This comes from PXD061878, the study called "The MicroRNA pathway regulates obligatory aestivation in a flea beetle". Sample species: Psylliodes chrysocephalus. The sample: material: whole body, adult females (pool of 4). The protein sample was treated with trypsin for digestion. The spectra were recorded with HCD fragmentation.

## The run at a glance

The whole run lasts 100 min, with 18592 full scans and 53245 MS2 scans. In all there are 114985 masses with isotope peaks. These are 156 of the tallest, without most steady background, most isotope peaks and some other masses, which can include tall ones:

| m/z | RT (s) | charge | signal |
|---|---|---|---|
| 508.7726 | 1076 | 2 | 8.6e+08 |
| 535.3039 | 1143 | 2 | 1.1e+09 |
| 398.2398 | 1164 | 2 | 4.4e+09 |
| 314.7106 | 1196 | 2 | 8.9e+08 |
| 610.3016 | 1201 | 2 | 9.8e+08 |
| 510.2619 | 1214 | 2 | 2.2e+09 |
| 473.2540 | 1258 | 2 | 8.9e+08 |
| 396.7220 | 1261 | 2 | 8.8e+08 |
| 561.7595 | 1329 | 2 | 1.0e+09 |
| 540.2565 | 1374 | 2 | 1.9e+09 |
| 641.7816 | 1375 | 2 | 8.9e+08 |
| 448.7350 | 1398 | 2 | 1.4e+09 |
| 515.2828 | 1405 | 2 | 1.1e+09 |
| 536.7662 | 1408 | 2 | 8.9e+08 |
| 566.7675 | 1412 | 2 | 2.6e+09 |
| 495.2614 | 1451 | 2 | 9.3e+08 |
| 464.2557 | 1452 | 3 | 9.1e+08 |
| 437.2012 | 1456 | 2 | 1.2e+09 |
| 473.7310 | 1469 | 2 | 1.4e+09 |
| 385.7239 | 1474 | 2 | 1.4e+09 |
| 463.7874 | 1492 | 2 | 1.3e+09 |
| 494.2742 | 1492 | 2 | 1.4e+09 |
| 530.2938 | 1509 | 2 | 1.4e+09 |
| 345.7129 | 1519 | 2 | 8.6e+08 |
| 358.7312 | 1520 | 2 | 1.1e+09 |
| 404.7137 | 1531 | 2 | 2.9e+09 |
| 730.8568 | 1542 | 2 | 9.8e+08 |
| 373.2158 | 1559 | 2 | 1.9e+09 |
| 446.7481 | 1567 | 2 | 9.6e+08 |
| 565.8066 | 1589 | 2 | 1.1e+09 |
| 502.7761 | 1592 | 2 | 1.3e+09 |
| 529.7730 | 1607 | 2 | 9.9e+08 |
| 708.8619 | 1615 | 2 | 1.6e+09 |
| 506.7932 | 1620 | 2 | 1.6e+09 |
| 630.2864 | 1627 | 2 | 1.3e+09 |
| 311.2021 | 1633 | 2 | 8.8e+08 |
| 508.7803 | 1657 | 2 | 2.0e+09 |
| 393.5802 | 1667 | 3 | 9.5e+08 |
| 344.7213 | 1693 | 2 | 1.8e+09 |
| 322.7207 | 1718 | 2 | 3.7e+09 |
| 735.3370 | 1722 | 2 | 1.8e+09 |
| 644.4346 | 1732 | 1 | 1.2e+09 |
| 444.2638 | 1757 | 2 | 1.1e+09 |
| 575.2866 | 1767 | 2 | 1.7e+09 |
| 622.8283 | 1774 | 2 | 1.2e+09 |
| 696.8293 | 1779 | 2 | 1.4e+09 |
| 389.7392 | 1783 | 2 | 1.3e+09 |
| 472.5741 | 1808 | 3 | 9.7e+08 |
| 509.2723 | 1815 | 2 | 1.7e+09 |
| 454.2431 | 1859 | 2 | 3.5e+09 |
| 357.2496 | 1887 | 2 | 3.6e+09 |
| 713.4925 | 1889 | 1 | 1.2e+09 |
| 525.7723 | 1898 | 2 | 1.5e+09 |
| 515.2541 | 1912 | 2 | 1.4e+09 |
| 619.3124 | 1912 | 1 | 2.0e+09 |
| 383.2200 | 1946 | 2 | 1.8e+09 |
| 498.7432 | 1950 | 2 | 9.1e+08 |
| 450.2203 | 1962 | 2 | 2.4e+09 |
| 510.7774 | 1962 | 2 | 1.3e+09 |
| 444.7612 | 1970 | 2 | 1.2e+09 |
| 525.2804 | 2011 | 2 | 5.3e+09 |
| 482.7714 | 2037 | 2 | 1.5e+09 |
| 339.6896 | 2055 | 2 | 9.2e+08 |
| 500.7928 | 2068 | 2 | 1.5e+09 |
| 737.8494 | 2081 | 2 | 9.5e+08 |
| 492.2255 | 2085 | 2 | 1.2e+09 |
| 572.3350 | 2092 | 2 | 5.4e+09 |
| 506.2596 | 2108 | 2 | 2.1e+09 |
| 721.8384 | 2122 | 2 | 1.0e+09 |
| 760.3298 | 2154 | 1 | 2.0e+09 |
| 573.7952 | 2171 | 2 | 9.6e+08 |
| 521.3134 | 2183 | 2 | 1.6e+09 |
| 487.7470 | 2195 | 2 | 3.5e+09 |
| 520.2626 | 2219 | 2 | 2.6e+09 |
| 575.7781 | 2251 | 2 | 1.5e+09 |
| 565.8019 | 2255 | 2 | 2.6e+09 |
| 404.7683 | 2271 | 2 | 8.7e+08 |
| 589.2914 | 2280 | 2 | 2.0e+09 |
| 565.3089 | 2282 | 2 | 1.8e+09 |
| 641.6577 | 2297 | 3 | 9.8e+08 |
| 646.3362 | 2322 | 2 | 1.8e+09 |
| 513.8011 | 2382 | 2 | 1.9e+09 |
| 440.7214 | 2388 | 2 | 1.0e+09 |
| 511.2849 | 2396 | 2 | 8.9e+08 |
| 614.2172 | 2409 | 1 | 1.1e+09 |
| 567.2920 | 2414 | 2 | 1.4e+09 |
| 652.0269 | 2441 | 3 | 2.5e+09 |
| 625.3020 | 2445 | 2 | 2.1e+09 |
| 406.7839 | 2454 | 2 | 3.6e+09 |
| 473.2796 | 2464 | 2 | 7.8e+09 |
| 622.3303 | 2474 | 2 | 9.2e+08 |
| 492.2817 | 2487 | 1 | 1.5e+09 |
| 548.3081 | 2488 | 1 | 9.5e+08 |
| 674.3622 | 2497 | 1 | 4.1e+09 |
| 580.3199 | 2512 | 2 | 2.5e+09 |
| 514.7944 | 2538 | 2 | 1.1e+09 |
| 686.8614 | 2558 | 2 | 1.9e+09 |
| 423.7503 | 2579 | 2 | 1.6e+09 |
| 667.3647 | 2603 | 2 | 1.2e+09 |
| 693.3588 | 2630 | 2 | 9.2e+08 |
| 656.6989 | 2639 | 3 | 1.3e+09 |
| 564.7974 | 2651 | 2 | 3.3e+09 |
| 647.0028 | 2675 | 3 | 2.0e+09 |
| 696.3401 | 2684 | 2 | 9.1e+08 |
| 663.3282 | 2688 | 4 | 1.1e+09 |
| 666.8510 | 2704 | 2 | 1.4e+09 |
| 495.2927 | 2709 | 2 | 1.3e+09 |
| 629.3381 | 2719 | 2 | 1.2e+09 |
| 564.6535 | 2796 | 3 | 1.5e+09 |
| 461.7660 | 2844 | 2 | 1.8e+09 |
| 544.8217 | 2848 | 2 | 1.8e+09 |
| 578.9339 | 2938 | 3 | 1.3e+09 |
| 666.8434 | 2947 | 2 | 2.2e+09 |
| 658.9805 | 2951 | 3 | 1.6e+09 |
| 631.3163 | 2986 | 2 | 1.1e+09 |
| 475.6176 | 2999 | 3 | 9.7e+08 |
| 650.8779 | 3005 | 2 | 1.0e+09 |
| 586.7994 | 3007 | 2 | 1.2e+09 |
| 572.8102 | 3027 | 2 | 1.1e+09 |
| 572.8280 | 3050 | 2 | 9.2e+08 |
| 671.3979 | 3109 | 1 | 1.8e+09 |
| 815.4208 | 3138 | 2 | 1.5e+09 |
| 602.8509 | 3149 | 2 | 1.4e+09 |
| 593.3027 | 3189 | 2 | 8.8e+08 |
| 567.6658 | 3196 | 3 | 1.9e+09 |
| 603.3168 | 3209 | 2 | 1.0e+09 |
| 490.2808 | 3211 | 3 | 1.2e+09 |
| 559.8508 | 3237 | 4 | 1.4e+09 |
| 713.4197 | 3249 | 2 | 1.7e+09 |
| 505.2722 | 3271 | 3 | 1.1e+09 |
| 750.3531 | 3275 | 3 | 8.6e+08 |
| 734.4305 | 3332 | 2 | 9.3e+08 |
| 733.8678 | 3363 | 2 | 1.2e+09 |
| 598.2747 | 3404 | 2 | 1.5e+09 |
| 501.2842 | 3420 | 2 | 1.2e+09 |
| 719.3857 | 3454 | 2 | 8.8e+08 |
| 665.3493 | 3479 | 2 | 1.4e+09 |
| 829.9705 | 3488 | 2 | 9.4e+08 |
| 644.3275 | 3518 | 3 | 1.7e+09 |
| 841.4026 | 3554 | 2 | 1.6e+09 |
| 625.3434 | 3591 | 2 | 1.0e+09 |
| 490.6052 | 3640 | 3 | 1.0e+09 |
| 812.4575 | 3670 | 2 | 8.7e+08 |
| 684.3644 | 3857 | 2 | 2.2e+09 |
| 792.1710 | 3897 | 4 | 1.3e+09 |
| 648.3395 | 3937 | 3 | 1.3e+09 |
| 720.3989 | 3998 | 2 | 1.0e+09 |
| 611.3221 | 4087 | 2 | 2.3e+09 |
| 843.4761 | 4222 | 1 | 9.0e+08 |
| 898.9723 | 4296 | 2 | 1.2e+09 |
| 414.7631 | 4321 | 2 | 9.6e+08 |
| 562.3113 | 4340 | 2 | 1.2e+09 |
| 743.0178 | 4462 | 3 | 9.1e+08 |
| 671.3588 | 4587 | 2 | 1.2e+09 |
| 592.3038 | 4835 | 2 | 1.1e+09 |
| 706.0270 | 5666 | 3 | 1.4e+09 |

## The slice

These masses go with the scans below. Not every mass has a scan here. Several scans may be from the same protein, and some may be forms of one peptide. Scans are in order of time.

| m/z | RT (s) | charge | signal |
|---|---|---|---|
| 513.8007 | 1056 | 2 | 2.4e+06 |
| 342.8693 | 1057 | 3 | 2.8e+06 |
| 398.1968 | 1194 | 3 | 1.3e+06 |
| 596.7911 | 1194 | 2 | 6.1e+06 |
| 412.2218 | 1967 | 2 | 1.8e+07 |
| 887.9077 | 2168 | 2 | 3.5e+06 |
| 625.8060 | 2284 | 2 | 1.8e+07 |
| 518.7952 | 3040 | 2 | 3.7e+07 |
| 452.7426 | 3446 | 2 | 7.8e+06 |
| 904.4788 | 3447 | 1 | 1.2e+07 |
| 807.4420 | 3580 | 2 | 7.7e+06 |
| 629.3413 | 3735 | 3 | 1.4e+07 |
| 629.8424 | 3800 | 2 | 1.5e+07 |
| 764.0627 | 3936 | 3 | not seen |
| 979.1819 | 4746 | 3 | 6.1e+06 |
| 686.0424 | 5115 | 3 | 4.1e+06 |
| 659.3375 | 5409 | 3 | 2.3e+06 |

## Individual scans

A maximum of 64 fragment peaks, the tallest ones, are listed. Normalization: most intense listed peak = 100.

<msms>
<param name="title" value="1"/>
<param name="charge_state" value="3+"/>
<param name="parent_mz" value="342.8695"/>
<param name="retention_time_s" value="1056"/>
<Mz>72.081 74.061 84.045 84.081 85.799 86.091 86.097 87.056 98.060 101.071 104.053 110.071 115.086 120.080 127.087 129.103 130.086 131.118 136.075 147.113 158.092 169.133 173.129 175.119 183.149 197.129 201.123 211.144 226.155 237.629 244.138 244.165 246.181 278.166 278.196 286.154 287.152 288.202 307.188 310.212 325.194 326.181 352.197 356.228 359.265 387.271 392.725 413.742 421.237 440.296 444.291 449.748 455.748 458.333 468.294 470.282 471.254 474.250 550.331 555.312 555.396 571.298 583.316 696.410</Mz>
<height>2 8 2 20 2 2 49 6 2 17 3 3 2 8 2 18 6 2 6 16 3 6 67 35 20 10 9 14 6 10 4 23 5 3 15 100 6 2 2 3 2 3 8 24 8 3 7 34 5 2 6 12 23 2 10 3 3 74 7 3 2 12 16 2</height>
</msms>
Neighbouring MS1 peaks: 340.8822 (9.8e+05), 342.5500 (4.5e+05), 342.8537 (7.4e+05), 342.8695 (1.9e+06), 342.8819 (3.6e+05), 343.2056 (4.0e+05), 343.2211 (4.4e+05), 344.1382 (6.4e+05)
Shortlist: {"SLDTRPLPK": 0.90}
Protein: Putative alpha-L-fucosidase (PSYICH_LOCUS1157, A0A9P0CKU7)
Ion assignments:
74.06,y1++
84.08,immonium K-NH3
86.10,immonium L/I
129.10,y1-H2O
130.09,y1-NH3
147.11,y1
173.13,a2
201.12,b2
226.16,y2-H2O
244.17,y2
287.15,b5++
356.23,y6++
413.74,y7++
468.29,TRPL internal
470.28,y8++

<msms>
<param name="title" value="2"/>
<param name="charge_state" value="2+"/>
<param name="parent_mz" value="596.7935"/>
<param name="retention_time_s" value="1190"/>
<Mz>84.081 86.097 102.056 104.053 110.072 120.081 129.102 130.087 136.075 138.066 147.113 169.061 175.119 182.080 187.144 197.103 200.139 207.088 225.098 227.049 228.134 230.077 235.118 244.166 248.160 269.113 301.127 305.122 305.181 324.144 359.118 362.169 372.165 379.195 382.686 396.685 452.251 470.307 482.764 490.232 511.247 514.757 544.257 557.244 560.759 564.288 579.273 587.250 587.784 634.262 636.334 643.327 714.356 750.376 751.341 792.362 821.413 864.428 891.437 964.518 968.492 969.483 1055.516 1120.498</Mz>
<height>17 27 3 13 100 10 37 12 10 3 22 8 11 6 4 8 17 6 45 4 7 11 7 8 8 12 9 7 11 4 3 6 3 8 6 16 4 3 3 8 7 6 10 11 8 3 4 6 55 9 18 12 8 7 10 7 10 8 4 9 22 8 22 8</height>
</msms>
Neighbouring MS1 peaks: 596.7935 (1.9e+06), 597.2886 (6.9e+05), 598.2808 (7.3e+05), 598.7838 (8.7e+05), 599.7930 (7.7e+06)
Shortlist: {"HSFANPSFGTK": 0.99}
Protein: Uncharacterized protein (PSYICH_LOCUS6235, A0A9P0CST0)
Ion assignments:
84.08,immonium K-NH3
110.07,immonium H
120.08,immonium F
129.10,y1-H2O
130.09,y1-NH3
147.11,y1
197.10,a2
207.09,b2-H2O
225.10,b2
248.16,y2
305.18,y3
372.17,b3
452.25,y4
490.23,PSFGT internal
557.24,b5
587.78,precursor-H2O++
636.33,y6
750.38,y7
821.41,y8
968.49,y9
1055.52,y10

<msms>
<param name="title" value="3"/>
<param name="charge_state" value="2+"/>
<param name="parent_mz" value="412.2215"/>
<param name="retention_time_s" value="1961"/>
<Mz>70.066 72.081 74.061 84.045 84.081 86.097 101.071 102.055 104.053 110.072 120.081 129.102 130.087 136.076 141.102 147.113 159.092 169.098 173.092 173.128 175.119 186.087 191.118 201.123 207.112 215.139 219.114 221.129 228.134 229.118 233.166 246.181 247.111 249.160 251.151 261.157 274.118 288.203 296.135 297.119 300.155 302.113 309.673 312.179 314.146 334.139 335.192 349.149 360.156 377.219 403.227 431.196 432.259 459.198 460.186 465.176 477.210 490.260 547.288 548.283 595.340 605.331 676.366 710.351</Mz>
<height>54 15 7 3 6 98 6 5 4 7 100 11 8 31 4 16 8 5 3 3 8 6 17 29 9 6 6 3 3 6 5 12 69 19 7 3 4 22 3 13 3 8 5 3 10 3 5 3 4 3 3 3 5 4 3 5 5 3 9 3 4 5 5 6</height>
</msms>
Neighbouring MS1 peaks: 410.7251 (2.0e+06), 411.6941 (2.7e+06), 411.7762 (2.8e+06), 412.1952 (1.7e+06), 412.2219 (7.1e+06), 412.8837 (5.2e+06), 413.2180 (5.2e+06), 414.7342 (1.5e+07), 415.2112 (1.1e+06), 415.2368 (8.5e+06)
Shortlist: {"FADLMVK": 0.85, "none of these": 0.15}
Protein: Glycine--tRNA ligase (PSYICH_LOCUS5758, A0A9P0CVW5)
Ion assignments:
72.08,immonium V
84.08,immonium K-NH3
86.10,immonium L/I
104.05,immonium M
120.08,immonium F
129.10,y1-H2O
130.09,y1-NH3
147.11,y1
191.12,a2
219.11,b2
246.18,y2
300.16,ADL internal
334.14,b3
360.16,DLM internal
377.22,y3
431.20,ADLM internal
605.33,y5
676.37,y6

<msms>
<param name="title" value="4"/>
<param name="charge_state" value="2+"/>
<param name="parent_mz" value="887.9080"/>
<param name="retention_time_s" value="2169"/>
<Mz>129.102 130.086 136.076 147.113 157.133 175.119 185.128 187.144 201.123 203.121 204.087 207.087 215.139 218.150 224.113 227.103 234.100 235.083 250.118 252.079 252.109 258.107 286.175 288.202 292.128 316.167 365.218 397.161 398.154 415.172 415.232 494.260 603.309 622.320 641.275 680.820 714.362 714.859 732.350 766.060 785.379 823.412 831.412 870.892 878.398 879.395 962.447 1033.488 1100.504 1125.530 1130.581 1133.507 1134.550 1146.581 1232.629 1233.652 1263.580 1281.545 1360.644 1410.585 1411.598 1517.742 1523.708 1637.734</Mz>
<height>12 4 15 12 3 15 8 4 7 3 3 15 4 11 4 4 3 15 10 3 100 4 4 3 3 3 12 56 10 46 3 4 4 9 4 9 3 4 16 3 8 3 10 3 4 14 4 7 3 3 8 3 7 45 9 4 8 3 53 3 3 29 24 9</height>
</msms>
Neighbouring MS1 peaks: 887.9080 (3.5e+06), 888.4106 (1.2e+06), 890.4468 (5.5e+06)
Shortlist: {"HNYPETFTYQEFAK": 0.99}
Protein: Putative alpha-L-fucosidase (PSYICH_LOCUS1157, A0A9P0CKU7)
Ion assignments:
129.10,y1-H2O
130.09,y1-NH3
136.08,immonium Y
147.11,y1
201.12,y2-NH3
218.15,y2
224.11,a2
227.10,PE internal
234.10,b2-H2O
235.08,b2-NH3
252.11,b2
258.11,QE internal
292.13,YQ internal
365.22,y3
397.16,b3-H2O
415.17,b3
494.26,y4
622.32,y5
641.28,b5
680.82,y11++
785.38,y6
879.40,precursor-NH3++
1033.49,y8
1134.55,y9
1263.58,y10
1281.55,b10
1360.64,y11
1410.59,b11
1411.60,b11 13C
1523.71,y12
1637.73,y13

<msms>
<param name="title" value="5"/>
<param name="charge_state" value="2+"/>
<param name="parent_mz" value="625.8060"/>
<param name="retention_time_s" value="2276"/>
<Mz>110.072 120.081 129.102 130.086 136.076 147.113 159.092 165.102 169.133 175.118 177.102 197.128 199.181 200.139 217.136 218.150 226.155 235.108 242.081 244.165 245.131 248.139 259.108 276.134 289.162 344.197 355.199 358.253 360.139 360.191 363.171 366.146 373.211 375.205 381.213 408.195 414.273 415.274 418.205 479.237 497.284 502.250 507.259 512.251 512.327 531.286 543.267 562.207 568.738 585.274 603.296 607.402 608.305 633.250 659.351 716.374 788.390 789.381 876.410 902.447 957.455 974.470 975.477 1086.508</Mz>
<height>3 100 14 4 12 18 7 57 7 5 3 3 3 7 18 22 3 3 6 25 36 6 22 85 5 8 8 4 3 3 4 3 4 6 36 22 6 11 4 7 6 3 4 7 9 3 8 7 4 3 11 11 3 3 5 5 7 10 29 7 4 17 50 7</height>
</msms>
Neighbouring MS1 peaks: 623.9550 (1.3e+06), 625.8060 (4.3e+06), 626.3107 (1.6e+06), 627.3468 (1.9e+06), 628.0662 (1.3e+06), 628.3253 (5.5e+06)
Shortlist: {"FQVSWTEEPK": 0.99}
Protein: Translocon-associated protein subunit delta (PSYICH_LOCUS4434, A0A9P0CPS4)
Ion assignments:
120.08,immonium F
129.10,y1-H2O
130.09,y1-NH3
147.11,y1
159.09,immonium W
226.16,y2-H2O
244.17,y2
248.14,a2
259.11,b2-NH3
276.13,b2
355.20,y3-H2O
360.14,TEE internal
373.21,y3
375.21,b3
479.24,y8-H2O++
502.25,y4
543.27,y9-H2O++
603.30,y5
789.38,y6
876.41,y7
975.48,y8

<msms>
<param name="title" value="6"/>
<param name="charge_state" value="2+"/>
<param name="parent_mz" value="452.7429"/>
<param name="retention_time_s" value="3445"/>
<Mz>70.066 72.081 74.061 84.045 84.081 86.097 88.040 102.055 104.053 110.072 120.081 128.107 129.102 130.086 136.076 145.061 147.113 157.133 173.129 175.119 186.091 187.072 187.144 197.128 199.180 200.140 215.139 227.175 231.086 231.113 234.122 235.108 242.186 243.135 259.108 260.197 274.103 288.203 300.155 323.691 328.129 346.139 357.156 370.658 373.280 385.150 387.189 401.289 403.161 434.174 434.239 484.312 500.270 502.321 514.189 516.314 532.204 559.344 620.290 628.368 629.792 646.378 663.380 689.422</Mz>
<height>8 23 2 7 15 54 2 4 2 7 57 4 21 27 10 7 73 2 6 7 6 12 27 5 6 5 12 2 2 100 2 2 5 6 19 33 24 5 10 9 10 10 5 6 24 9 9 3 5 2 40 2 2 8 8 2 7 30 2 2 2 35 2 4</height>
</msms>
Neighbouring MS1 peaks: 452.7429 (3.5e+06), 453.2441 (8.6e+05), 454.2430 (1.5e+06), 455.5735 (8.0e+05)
Shortlist: {"[-17.0265]-QFSGELLK": 0.99}
Protein: Uncharacterized protein (PSYICH_LOCUS6235, A0A9P0CST0)
Ion assignments:
84.05,a1
84.08,immonium K-NH3
86.10,immonium L/I
102.06,immonium E
120.08,immonium F
129.10,y1-H2O
130.09,y1-NH3
145.06,SG internal
147.11,y1
187.07,GE internal
199.18,LL-CO internal
215.14,EL-CO internal
227.18,LL internal
231.11,a2
235.11,FS internal
242.19,y2-H2O
243.14,EL internal
259.11,b2
260.20,y2
274.10,SGE internal
300.16,GEL internal
323.69,y6++
328.13,b3-H2O
346.14,b3
373.28,y3
385.15,b4-H2O
387.19,SGEL internal
403.16,b4
484.31,y4-H2O
502.32,y4
514.19,b5-H2O
532.20,b5
559.34,y5
628.37,y6-H2O
646.38,y6

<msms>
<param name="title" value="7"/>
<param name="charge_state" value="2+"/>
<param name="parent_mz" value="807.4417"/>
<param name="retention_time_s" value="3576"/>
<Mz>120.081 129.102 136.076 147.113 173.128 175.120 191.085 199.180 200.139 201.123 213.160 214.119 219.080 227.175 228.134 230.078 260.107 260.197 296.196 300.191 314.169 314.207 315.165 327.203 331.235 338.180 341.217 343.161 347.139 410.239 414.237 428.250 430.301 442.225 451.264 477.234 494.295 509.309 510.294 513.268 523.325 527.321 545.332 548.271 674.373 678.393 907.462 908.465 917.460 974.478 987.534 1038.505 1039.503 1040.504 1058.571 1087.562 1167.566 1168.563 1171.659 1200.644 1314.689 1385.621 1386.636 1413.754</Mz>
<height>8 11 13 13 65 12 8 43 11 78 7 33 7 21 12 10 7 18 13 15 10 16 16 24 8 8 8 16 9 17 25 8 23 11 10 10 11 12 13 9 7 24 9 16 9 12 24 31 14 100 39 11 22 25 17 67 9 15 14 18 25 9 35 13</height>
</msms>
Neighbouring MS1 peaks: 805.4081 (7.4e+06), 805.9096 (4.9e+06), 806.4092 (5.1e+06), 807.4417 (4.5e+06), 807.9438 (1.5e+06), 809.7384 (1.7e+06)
Shortlist: {"TVVNLLGNEEDGILK": 0.99}
Protein: Putative alpha-L-fucosidase (PSYICH_LOCUS1157, A0A9P0CKU7)
Ion assignments:
129.10,y1-H2O
147.11,y1
173.13,a2
200.14,NL-CO internal
201.12,b2
214.12,VN internal
228.13,NL internal
260.20,y2
300.19,b3
327.20,VNL internal
341.22,NLL internal
414.24,b4
430.30,y4
509.31,b5-H2O
510.29,b5-NH3
527.32,b5
545.33,y5
674.37,y6
917.46,y8
974.48,y9
1087.56,y10
1200.64,y11
1314.69,y12
1413.75,y13
Apparently also in the isolation window: IISMQMGGDLGAVYR, 2+, precursor 805.91. Ions: y1 175.12, b2 227.18, b3 314.21, y2 338.18, y6 678.39, y9 907.46, y10 1038.51

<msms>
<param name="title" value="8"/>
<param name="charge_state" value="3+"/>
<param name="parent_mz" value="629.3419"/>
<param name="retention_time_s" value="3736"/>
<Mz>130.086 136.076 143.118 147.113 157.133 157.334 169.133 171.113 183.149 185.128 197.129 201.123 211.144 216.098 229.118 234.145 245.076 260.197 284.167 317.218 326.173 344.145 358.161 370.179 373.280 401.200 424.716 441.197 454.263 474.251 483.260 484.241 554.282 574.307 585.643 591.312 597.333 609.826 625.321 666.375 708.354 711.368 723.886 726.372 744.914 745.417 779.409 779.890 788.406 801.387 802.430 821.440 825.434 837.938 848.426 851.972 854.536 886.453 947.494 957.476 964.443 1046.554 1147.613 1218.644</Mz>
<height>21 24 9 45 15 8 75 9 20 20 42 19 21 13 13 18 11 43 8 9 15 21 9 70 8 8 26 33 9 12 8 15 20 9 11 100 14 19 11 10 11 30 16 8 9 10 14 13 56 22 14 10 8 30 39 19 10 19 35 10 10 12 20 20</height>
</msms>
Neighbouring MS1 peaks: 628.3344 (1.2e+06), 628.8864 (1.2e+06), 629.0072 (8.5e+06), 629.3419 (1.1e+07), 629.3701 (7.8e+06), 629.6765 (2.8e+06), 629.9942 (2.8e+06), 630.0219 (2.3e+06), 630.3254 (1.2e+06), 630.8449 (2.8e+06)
Shortlist: {"IPVEDIATVVHNLSYSK via the M+1 peak": 0.99}
Protein: Glycine--tRNA ligase (PSYICH_LOCUS5758, A0A9P0CVW5)
Ion assignments:
130.09,y1-NH3
136.08,immonium Y
147.11,y1
157.13,IA-CO internal
169.13,PV-CO internal
183.15,a2
185.13,IA internal
197.13,PV internal
201.12,TV internal
211.14,b2
229.12,VE internal
234.15,y2
245.08,ED internal
326.17,PVE internal
344.15,VED internal
358.16,EDI internal
401.20,DIAT internal
424.72,y7++
441.20,PVED internal
474.25,y8++
484.24,y4
554.28,b5
574.31,y10++
591.31,y16+++
597.33,y5
609.83,y11++
625.32,PVEDIA internal
666.38,y12++
711.37,y6
723.89,y13++
744.91,b14++
745.42,b14++ 13C
779.41,y14-H2O++
779.89,y14-NH3++
788.41,y14++
821.44,b8-H2O
837.94,y15++
848.43,y7
886.45,y16++
947.49,y8
1046.55,y9
1147.61,y10
1218.64,y11

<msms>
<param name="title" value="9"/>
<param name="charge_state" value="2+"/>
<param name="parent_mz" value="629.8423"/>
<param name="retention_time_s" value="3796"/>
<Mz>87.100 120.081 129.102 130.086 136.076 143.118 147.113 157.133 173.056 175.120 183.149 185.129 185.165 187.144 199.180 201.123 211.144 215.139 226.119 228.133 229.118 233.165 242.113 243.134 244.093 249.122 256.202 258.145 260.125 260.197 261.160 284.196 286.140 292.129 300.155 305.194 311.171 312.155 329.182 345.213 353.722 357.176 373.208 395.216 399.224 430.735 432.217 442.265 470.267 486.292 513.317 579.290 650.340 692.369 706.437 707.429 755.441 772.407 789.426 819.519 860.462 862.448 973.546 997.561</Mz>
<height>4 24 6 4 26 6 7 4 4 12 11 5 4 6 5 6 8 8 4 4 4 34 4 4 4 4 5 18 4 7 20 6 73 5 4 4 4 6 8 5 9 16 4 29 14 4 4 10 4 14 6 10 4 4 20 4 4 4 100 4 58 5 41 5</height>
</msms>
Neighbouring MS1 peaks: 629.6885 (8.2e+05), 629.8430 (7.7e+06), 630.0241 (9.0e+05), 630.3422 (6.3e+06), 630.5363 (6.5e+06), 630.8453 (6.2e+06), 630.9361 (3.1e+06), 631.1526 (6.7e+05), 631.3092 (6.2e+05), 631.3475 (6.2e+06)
Shortlist: {"DGIIAPIFQER": 0.99}
Protein: Putative alpha-L-fucosidase (PSYICH_LOCUS1157, A0A9P0CKU7)
Ion assignments:
120.08,immonium F
157.13,IA-CO internal
173.06,b2
175.12,y1
183.15,PI-CO internal
185.13,IA internal
211.14,PI internal
233.17,IF-CO internal
258.15,a3
261.16,IF internal
284.20,GII internal
286.14,b3
395.22,y6++
399.22,b4
430.74,y7++
432.22,y3
579.29,y4
692.37,y5
789.43,y6
860.46,y7
973.55,y8

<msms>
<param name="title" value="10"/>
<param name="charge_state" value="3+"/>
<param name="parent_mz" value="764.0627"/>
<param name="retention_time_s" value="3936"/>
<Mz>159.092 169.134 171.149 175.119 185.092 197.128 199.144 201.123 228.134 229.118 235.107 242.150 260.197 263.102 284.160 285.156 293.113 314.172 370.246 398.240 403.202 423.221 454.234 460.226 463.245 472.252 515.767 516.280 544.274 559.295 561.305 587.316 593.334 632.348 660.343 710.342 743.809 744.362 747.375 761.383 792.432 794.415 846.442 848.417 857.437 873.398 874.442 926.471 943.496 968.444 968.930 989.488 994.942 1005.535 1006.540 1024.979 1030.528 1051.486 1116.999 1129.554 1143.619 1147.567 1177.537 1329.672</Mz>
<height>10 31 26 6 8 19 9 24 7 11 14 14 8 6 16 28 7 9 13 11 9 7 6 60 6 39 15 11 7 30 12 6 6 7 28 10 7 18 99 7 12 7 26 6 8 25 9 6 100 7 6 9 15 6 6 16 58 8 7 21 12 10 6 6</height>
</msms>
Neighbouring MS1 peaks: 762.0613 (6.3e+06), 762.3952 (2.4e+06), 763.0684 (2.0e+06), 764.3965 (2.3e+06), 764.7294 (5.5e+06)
Shortlist: {"LGNLYAELDGTISPVSTVGNNR": 0.99}
Protein: Translocon-associated protein subunit delta (PSYICH_LOCUS4434, A0A9P0CPS4)
Ion assignments:
169.13,PV-CO internal
175.12,y1
185.09,SP internal
197.13,PV internal
201.12,IS internal
228.13,NL internal
229.12,LD internal
235.11,YA internal
284.16,SPV internal
285.16,b3
314.17,AEL internal
370.25,a4
398.24,b4
403.20,y3
460.23,y4
463.25,y9-H2O++
472.25,y9++
515.77,y10++
544.27,b5-NH3
559.30,y5
561.31,b5
660.34,y6
744.36,b7-NH3
747.38,y7
761.38,b7
846.44,y8
857.44,b8-NH3
926.47,y9-NH3
943.50,y9
989.49,b9
1030.53,y10
1129.55,b11-H2O
1143.62,y11
1147.57,b11
1329.67,b13-H2O

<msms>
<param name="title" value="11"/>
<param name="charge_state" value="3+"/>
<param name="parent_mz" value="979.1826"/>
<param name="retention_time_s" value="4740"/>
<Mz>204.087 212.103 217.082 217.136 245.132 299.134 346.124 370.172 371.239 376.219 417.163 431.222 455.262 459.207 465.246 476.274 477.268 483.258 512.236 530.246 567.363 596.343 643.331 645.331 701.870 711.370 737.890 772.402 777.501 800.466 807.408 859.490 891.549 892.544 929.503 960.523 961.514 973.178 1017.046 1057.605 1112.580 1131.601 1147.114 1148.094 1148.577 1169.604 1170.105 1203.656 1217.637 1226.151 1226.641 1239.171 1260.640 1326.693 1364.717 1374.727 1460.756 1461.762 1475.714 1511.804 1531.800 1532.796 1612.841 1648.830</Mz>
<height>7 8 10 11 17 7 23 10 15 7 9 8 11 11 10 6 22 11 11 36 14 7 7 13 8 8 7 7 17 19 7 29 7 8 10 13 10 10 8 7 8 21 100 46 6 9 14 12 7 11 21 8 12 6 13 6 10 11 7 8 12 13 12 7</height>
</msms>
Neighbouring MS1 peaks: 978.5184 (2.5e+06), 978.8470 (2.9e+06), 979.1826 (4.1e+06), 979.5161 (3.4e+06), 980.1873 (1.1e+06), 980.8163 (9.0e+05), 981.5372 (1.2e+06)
Shortlist: {"TDEIAIPYGITIDFDTLKEPNTVTLR": 0.90}
Protein: Glycine--tRNA ligase (PSYICH_LOCUS5758, A0A9P0CVW5)
Ion assignments:
217.08,b2
346.12,b3
371.24,y3-H2O
459.21,b4
512.24,b5-H2O
530.25,b5
643.33,b6
800.47,y7
929.50,y8
973.18,precursor-H2O+++
1017.05,y18++
1057.61,y9
1147.11,y20++
1203.66,y21++
1239.17,y22++
1648.83,y14

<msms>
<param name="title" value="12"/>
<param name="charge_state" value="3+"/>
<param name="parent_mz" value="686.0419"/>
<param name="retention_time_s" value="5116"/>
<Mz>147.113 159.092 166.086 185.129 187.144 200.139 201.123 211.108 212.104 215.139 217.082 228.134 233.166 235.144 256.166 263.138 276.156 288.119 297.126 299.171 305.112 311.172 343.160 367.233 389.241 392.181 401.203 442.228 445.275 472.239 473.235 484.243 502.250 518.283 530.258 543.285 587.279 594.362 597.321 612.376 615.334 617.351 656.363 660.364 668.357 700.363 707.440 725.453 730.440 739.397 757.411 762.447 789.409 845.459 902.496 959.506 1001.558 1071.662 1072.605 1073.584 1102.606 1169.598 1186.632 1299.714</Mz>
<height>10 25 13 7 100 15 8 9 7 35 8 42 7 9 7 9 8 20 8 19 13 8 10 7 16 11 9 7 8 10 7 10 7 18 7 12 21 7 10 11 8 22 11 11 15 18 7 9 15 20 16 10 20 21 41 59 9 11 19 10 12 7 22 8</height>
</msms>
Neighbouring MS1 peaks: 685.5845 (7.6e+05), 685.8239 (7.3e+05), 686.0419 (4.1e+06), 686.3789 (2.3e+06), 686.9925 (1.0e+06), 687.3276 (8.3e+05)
Shortlist: {"TITDALAALNINDLVELEK": 0.99}
Protein: Glycine--tRNA ligase (PSYICH_LOCUS5758, A0A9P0CVW5)
Ion assignments:
147.11,y1
185.13,AL internal
187.14,a2
215.14,b2
217.08,TD internal
256.17,ALA internal
276.16,y2
288.12,TDA internal
343.16,IND internal
389.24,y3
401.20,ITDA internal
442.23,NDLV internal
484.24,b5-H2O
502.25,b5
518.28,y4
597.32,b6-H2O
615.33,b6
617.35,y5
668.36,b7-H2O
730.44,y6
739.40,b8-H2O
757.41,b8
845.46,y7
959.51,y8
1072.61,y9
1169.60,y10-NH3
1186.63,y10
1299.71,y11
Apparently also in the isolation window: VQALTVIVQTVIENTGGALK, 3+, precursor 685.40. Ions: b2 228.13, b3 299.17, y5 445.28, b6 612.38, y7 660.36, b7 725.45, y8 789.41, y9 902.50, y10 1001.56, y11 1102.61

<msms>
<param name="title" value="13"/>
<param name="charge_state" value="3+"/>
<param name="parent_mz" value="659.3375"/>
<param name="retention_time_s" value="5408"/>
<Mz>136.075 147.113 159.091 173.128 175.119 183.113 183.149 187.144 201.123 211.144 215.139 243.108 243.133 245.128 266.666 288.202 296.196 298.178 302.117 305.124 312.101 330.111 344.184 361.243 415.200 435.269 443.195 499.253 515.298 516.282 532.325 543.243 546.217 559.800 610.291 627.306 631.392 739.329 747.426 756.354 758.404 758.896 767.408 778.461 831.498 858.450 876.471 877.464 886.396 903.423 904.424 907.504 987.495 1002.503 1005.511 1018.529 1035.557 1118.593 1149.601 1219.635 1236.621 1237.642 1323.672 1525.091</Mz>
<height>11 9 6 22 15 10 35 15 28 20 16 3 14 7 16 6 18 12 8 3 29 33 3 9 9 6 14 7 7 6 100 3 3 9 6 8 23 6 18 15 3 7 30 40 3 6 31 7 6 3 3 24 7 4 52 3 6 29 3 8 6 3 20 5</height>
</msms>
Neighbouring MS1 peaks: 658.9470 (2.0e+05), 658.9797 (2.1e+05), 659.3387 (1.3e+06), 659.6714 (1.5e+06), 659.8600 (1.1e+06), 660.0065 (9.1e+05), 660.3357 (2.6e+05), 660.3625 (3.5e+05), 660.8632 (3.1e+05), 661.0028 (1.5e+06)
Shortlist: {"C[+39.9949]SVLPLSSNQEFVPFIR": 0.70, "none of these": 0.30}
Protein: Glycine--tRNA ligase (PSYICH_LOCUS5758, A0A9P0CVW5), if the peptide is right
Ion assignments:
173.13,LS-CO internal
175.12,y1
183.11,LS-H2O internal
183.15,LP-CO internal
201.12,LS internal
211.14,LP internal
243.11,NQ internal
245.13,PF internal
266.67,y4++
288.20,y2
298.18,PLS internal
302.12,a3
312.10,b3-H2O
330.11,b3
415.20,a4
435.27,y3
443.20,b4
499.25,PLSSN internal
515.30,y4-NH3
532.33,y4
627.31,PLSSNQ internal
631.39,y5
758.40,y13-H2O++
758.90,y13-NH3++
767.41,y13++
778.46,y6
907.50,y7
1018.53,y8-NH3
1035.56,y8
1149.60,y9
1236.62,y10
1323.67,y11

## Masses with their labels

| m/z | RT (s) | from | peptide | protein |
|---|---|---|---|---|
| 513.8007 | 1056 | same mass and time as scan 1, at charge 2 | SLDTRPLPK | Putative alpha-L-fucosidase (A0A9P0CKU7) |
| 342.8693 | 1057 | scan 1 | SLDTRPLPK | Putative alpha-L-fucosidase (A0A9P0CKU7) |
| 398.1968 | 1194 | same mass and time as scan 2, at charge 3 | HSFANPSFGTK | Uncharacterized protein (A0A9P0CST0) |
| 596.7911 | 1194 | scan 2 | HSFANPSFGTK | Uncharacterized protein (A0A9P0CST0) |
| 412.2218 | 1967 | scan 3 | FADLMVK | Glycine--tRNA ligase (A0A9P0CVW5) |
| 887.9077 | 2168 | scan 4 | HNYPETFTYQEFAK | Putative alpha-L-fucosidase (A0A9P0CKU7) |
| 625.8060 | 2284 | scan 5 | FQVSWTEEPK | Translocon-associated protein subunit delta (A0A9P0CPS4) |
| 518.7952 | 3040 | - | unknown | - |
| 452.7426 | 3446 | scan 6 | [-17.0265]-QFSGELLK | Uncharacterized protein (A0A9P0CST0) |
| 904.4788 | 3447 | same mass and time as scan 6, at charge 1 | [-17.0265]-QFSGELLK | Uncharacterized protein (A0A9P0CST0) |
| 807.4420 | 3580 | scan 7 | TVVNLLGNEEDGILK | Putative alpha-L-fucosidase (A0A9P0CKU7) |
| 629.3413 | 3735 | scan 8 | IPVEDIATVVHNLSYSK via the M+1 peak | Glycine--tRNA ligase (A0A9P0CVW5) |
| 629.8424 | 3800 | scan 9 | DGIIAPIFQER | Putative alpha-L-fucosidase (A0A9P0CKU7) |
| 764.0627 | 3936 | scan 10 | LGNLYAELDGTISPVSTVGNNR | Translocon-associated protein subunit delta (A0A9P0CPS4) |
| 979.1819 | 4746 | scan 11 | TDEIAIPYGITIDFDTLKEPNTVTLR | Glycine--tRNA ligase (A0A9P0CVW5) |
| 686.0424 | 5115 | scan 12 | TITDALAALNINDLVELEK | Glycine--tRNA ligase (A0A9P0CVW5) |
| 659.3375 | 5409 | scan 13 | C[+39.9949]SVLPLSSNQEFVPFIR (uncertain) | Glycine--tRNA ligase (A0A9P0CVW5), if the peptide is right |

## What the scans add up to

- Scans 1, 4, 7 and 9: 4 peptides of Putative alpha-L-fucosidase (PSYICH_LOCUS1157, A0A9P0CKU7). These scans cover residues 27-35, 78-91, 327-337 and 405-419 of its 450 residues.
- Scans 2 and 6: 2 peptides of Uncharacterized protein (PSYICH_LOCUS6235, A0A9P0CST0). These scans cover residues 10-28 of its 177 residues.
- Scans 3, 8, 11 and 12: 4 peptides of Glycine--tRNA ligase (PSYICH_LOCUS5758, A0A9P0CVW5). These scans cover residues 203-209, 519-537, 666-691 and 701-717 of its 738 residues. Scan 13 may belong here too.
- Scans 5 and 10: 2 peptides of Translocon-associated protein subunit delta (PSYICH_LOCUS4434, A0A9P0CPS4). These scans cover residues 57-88 of its 166 residues.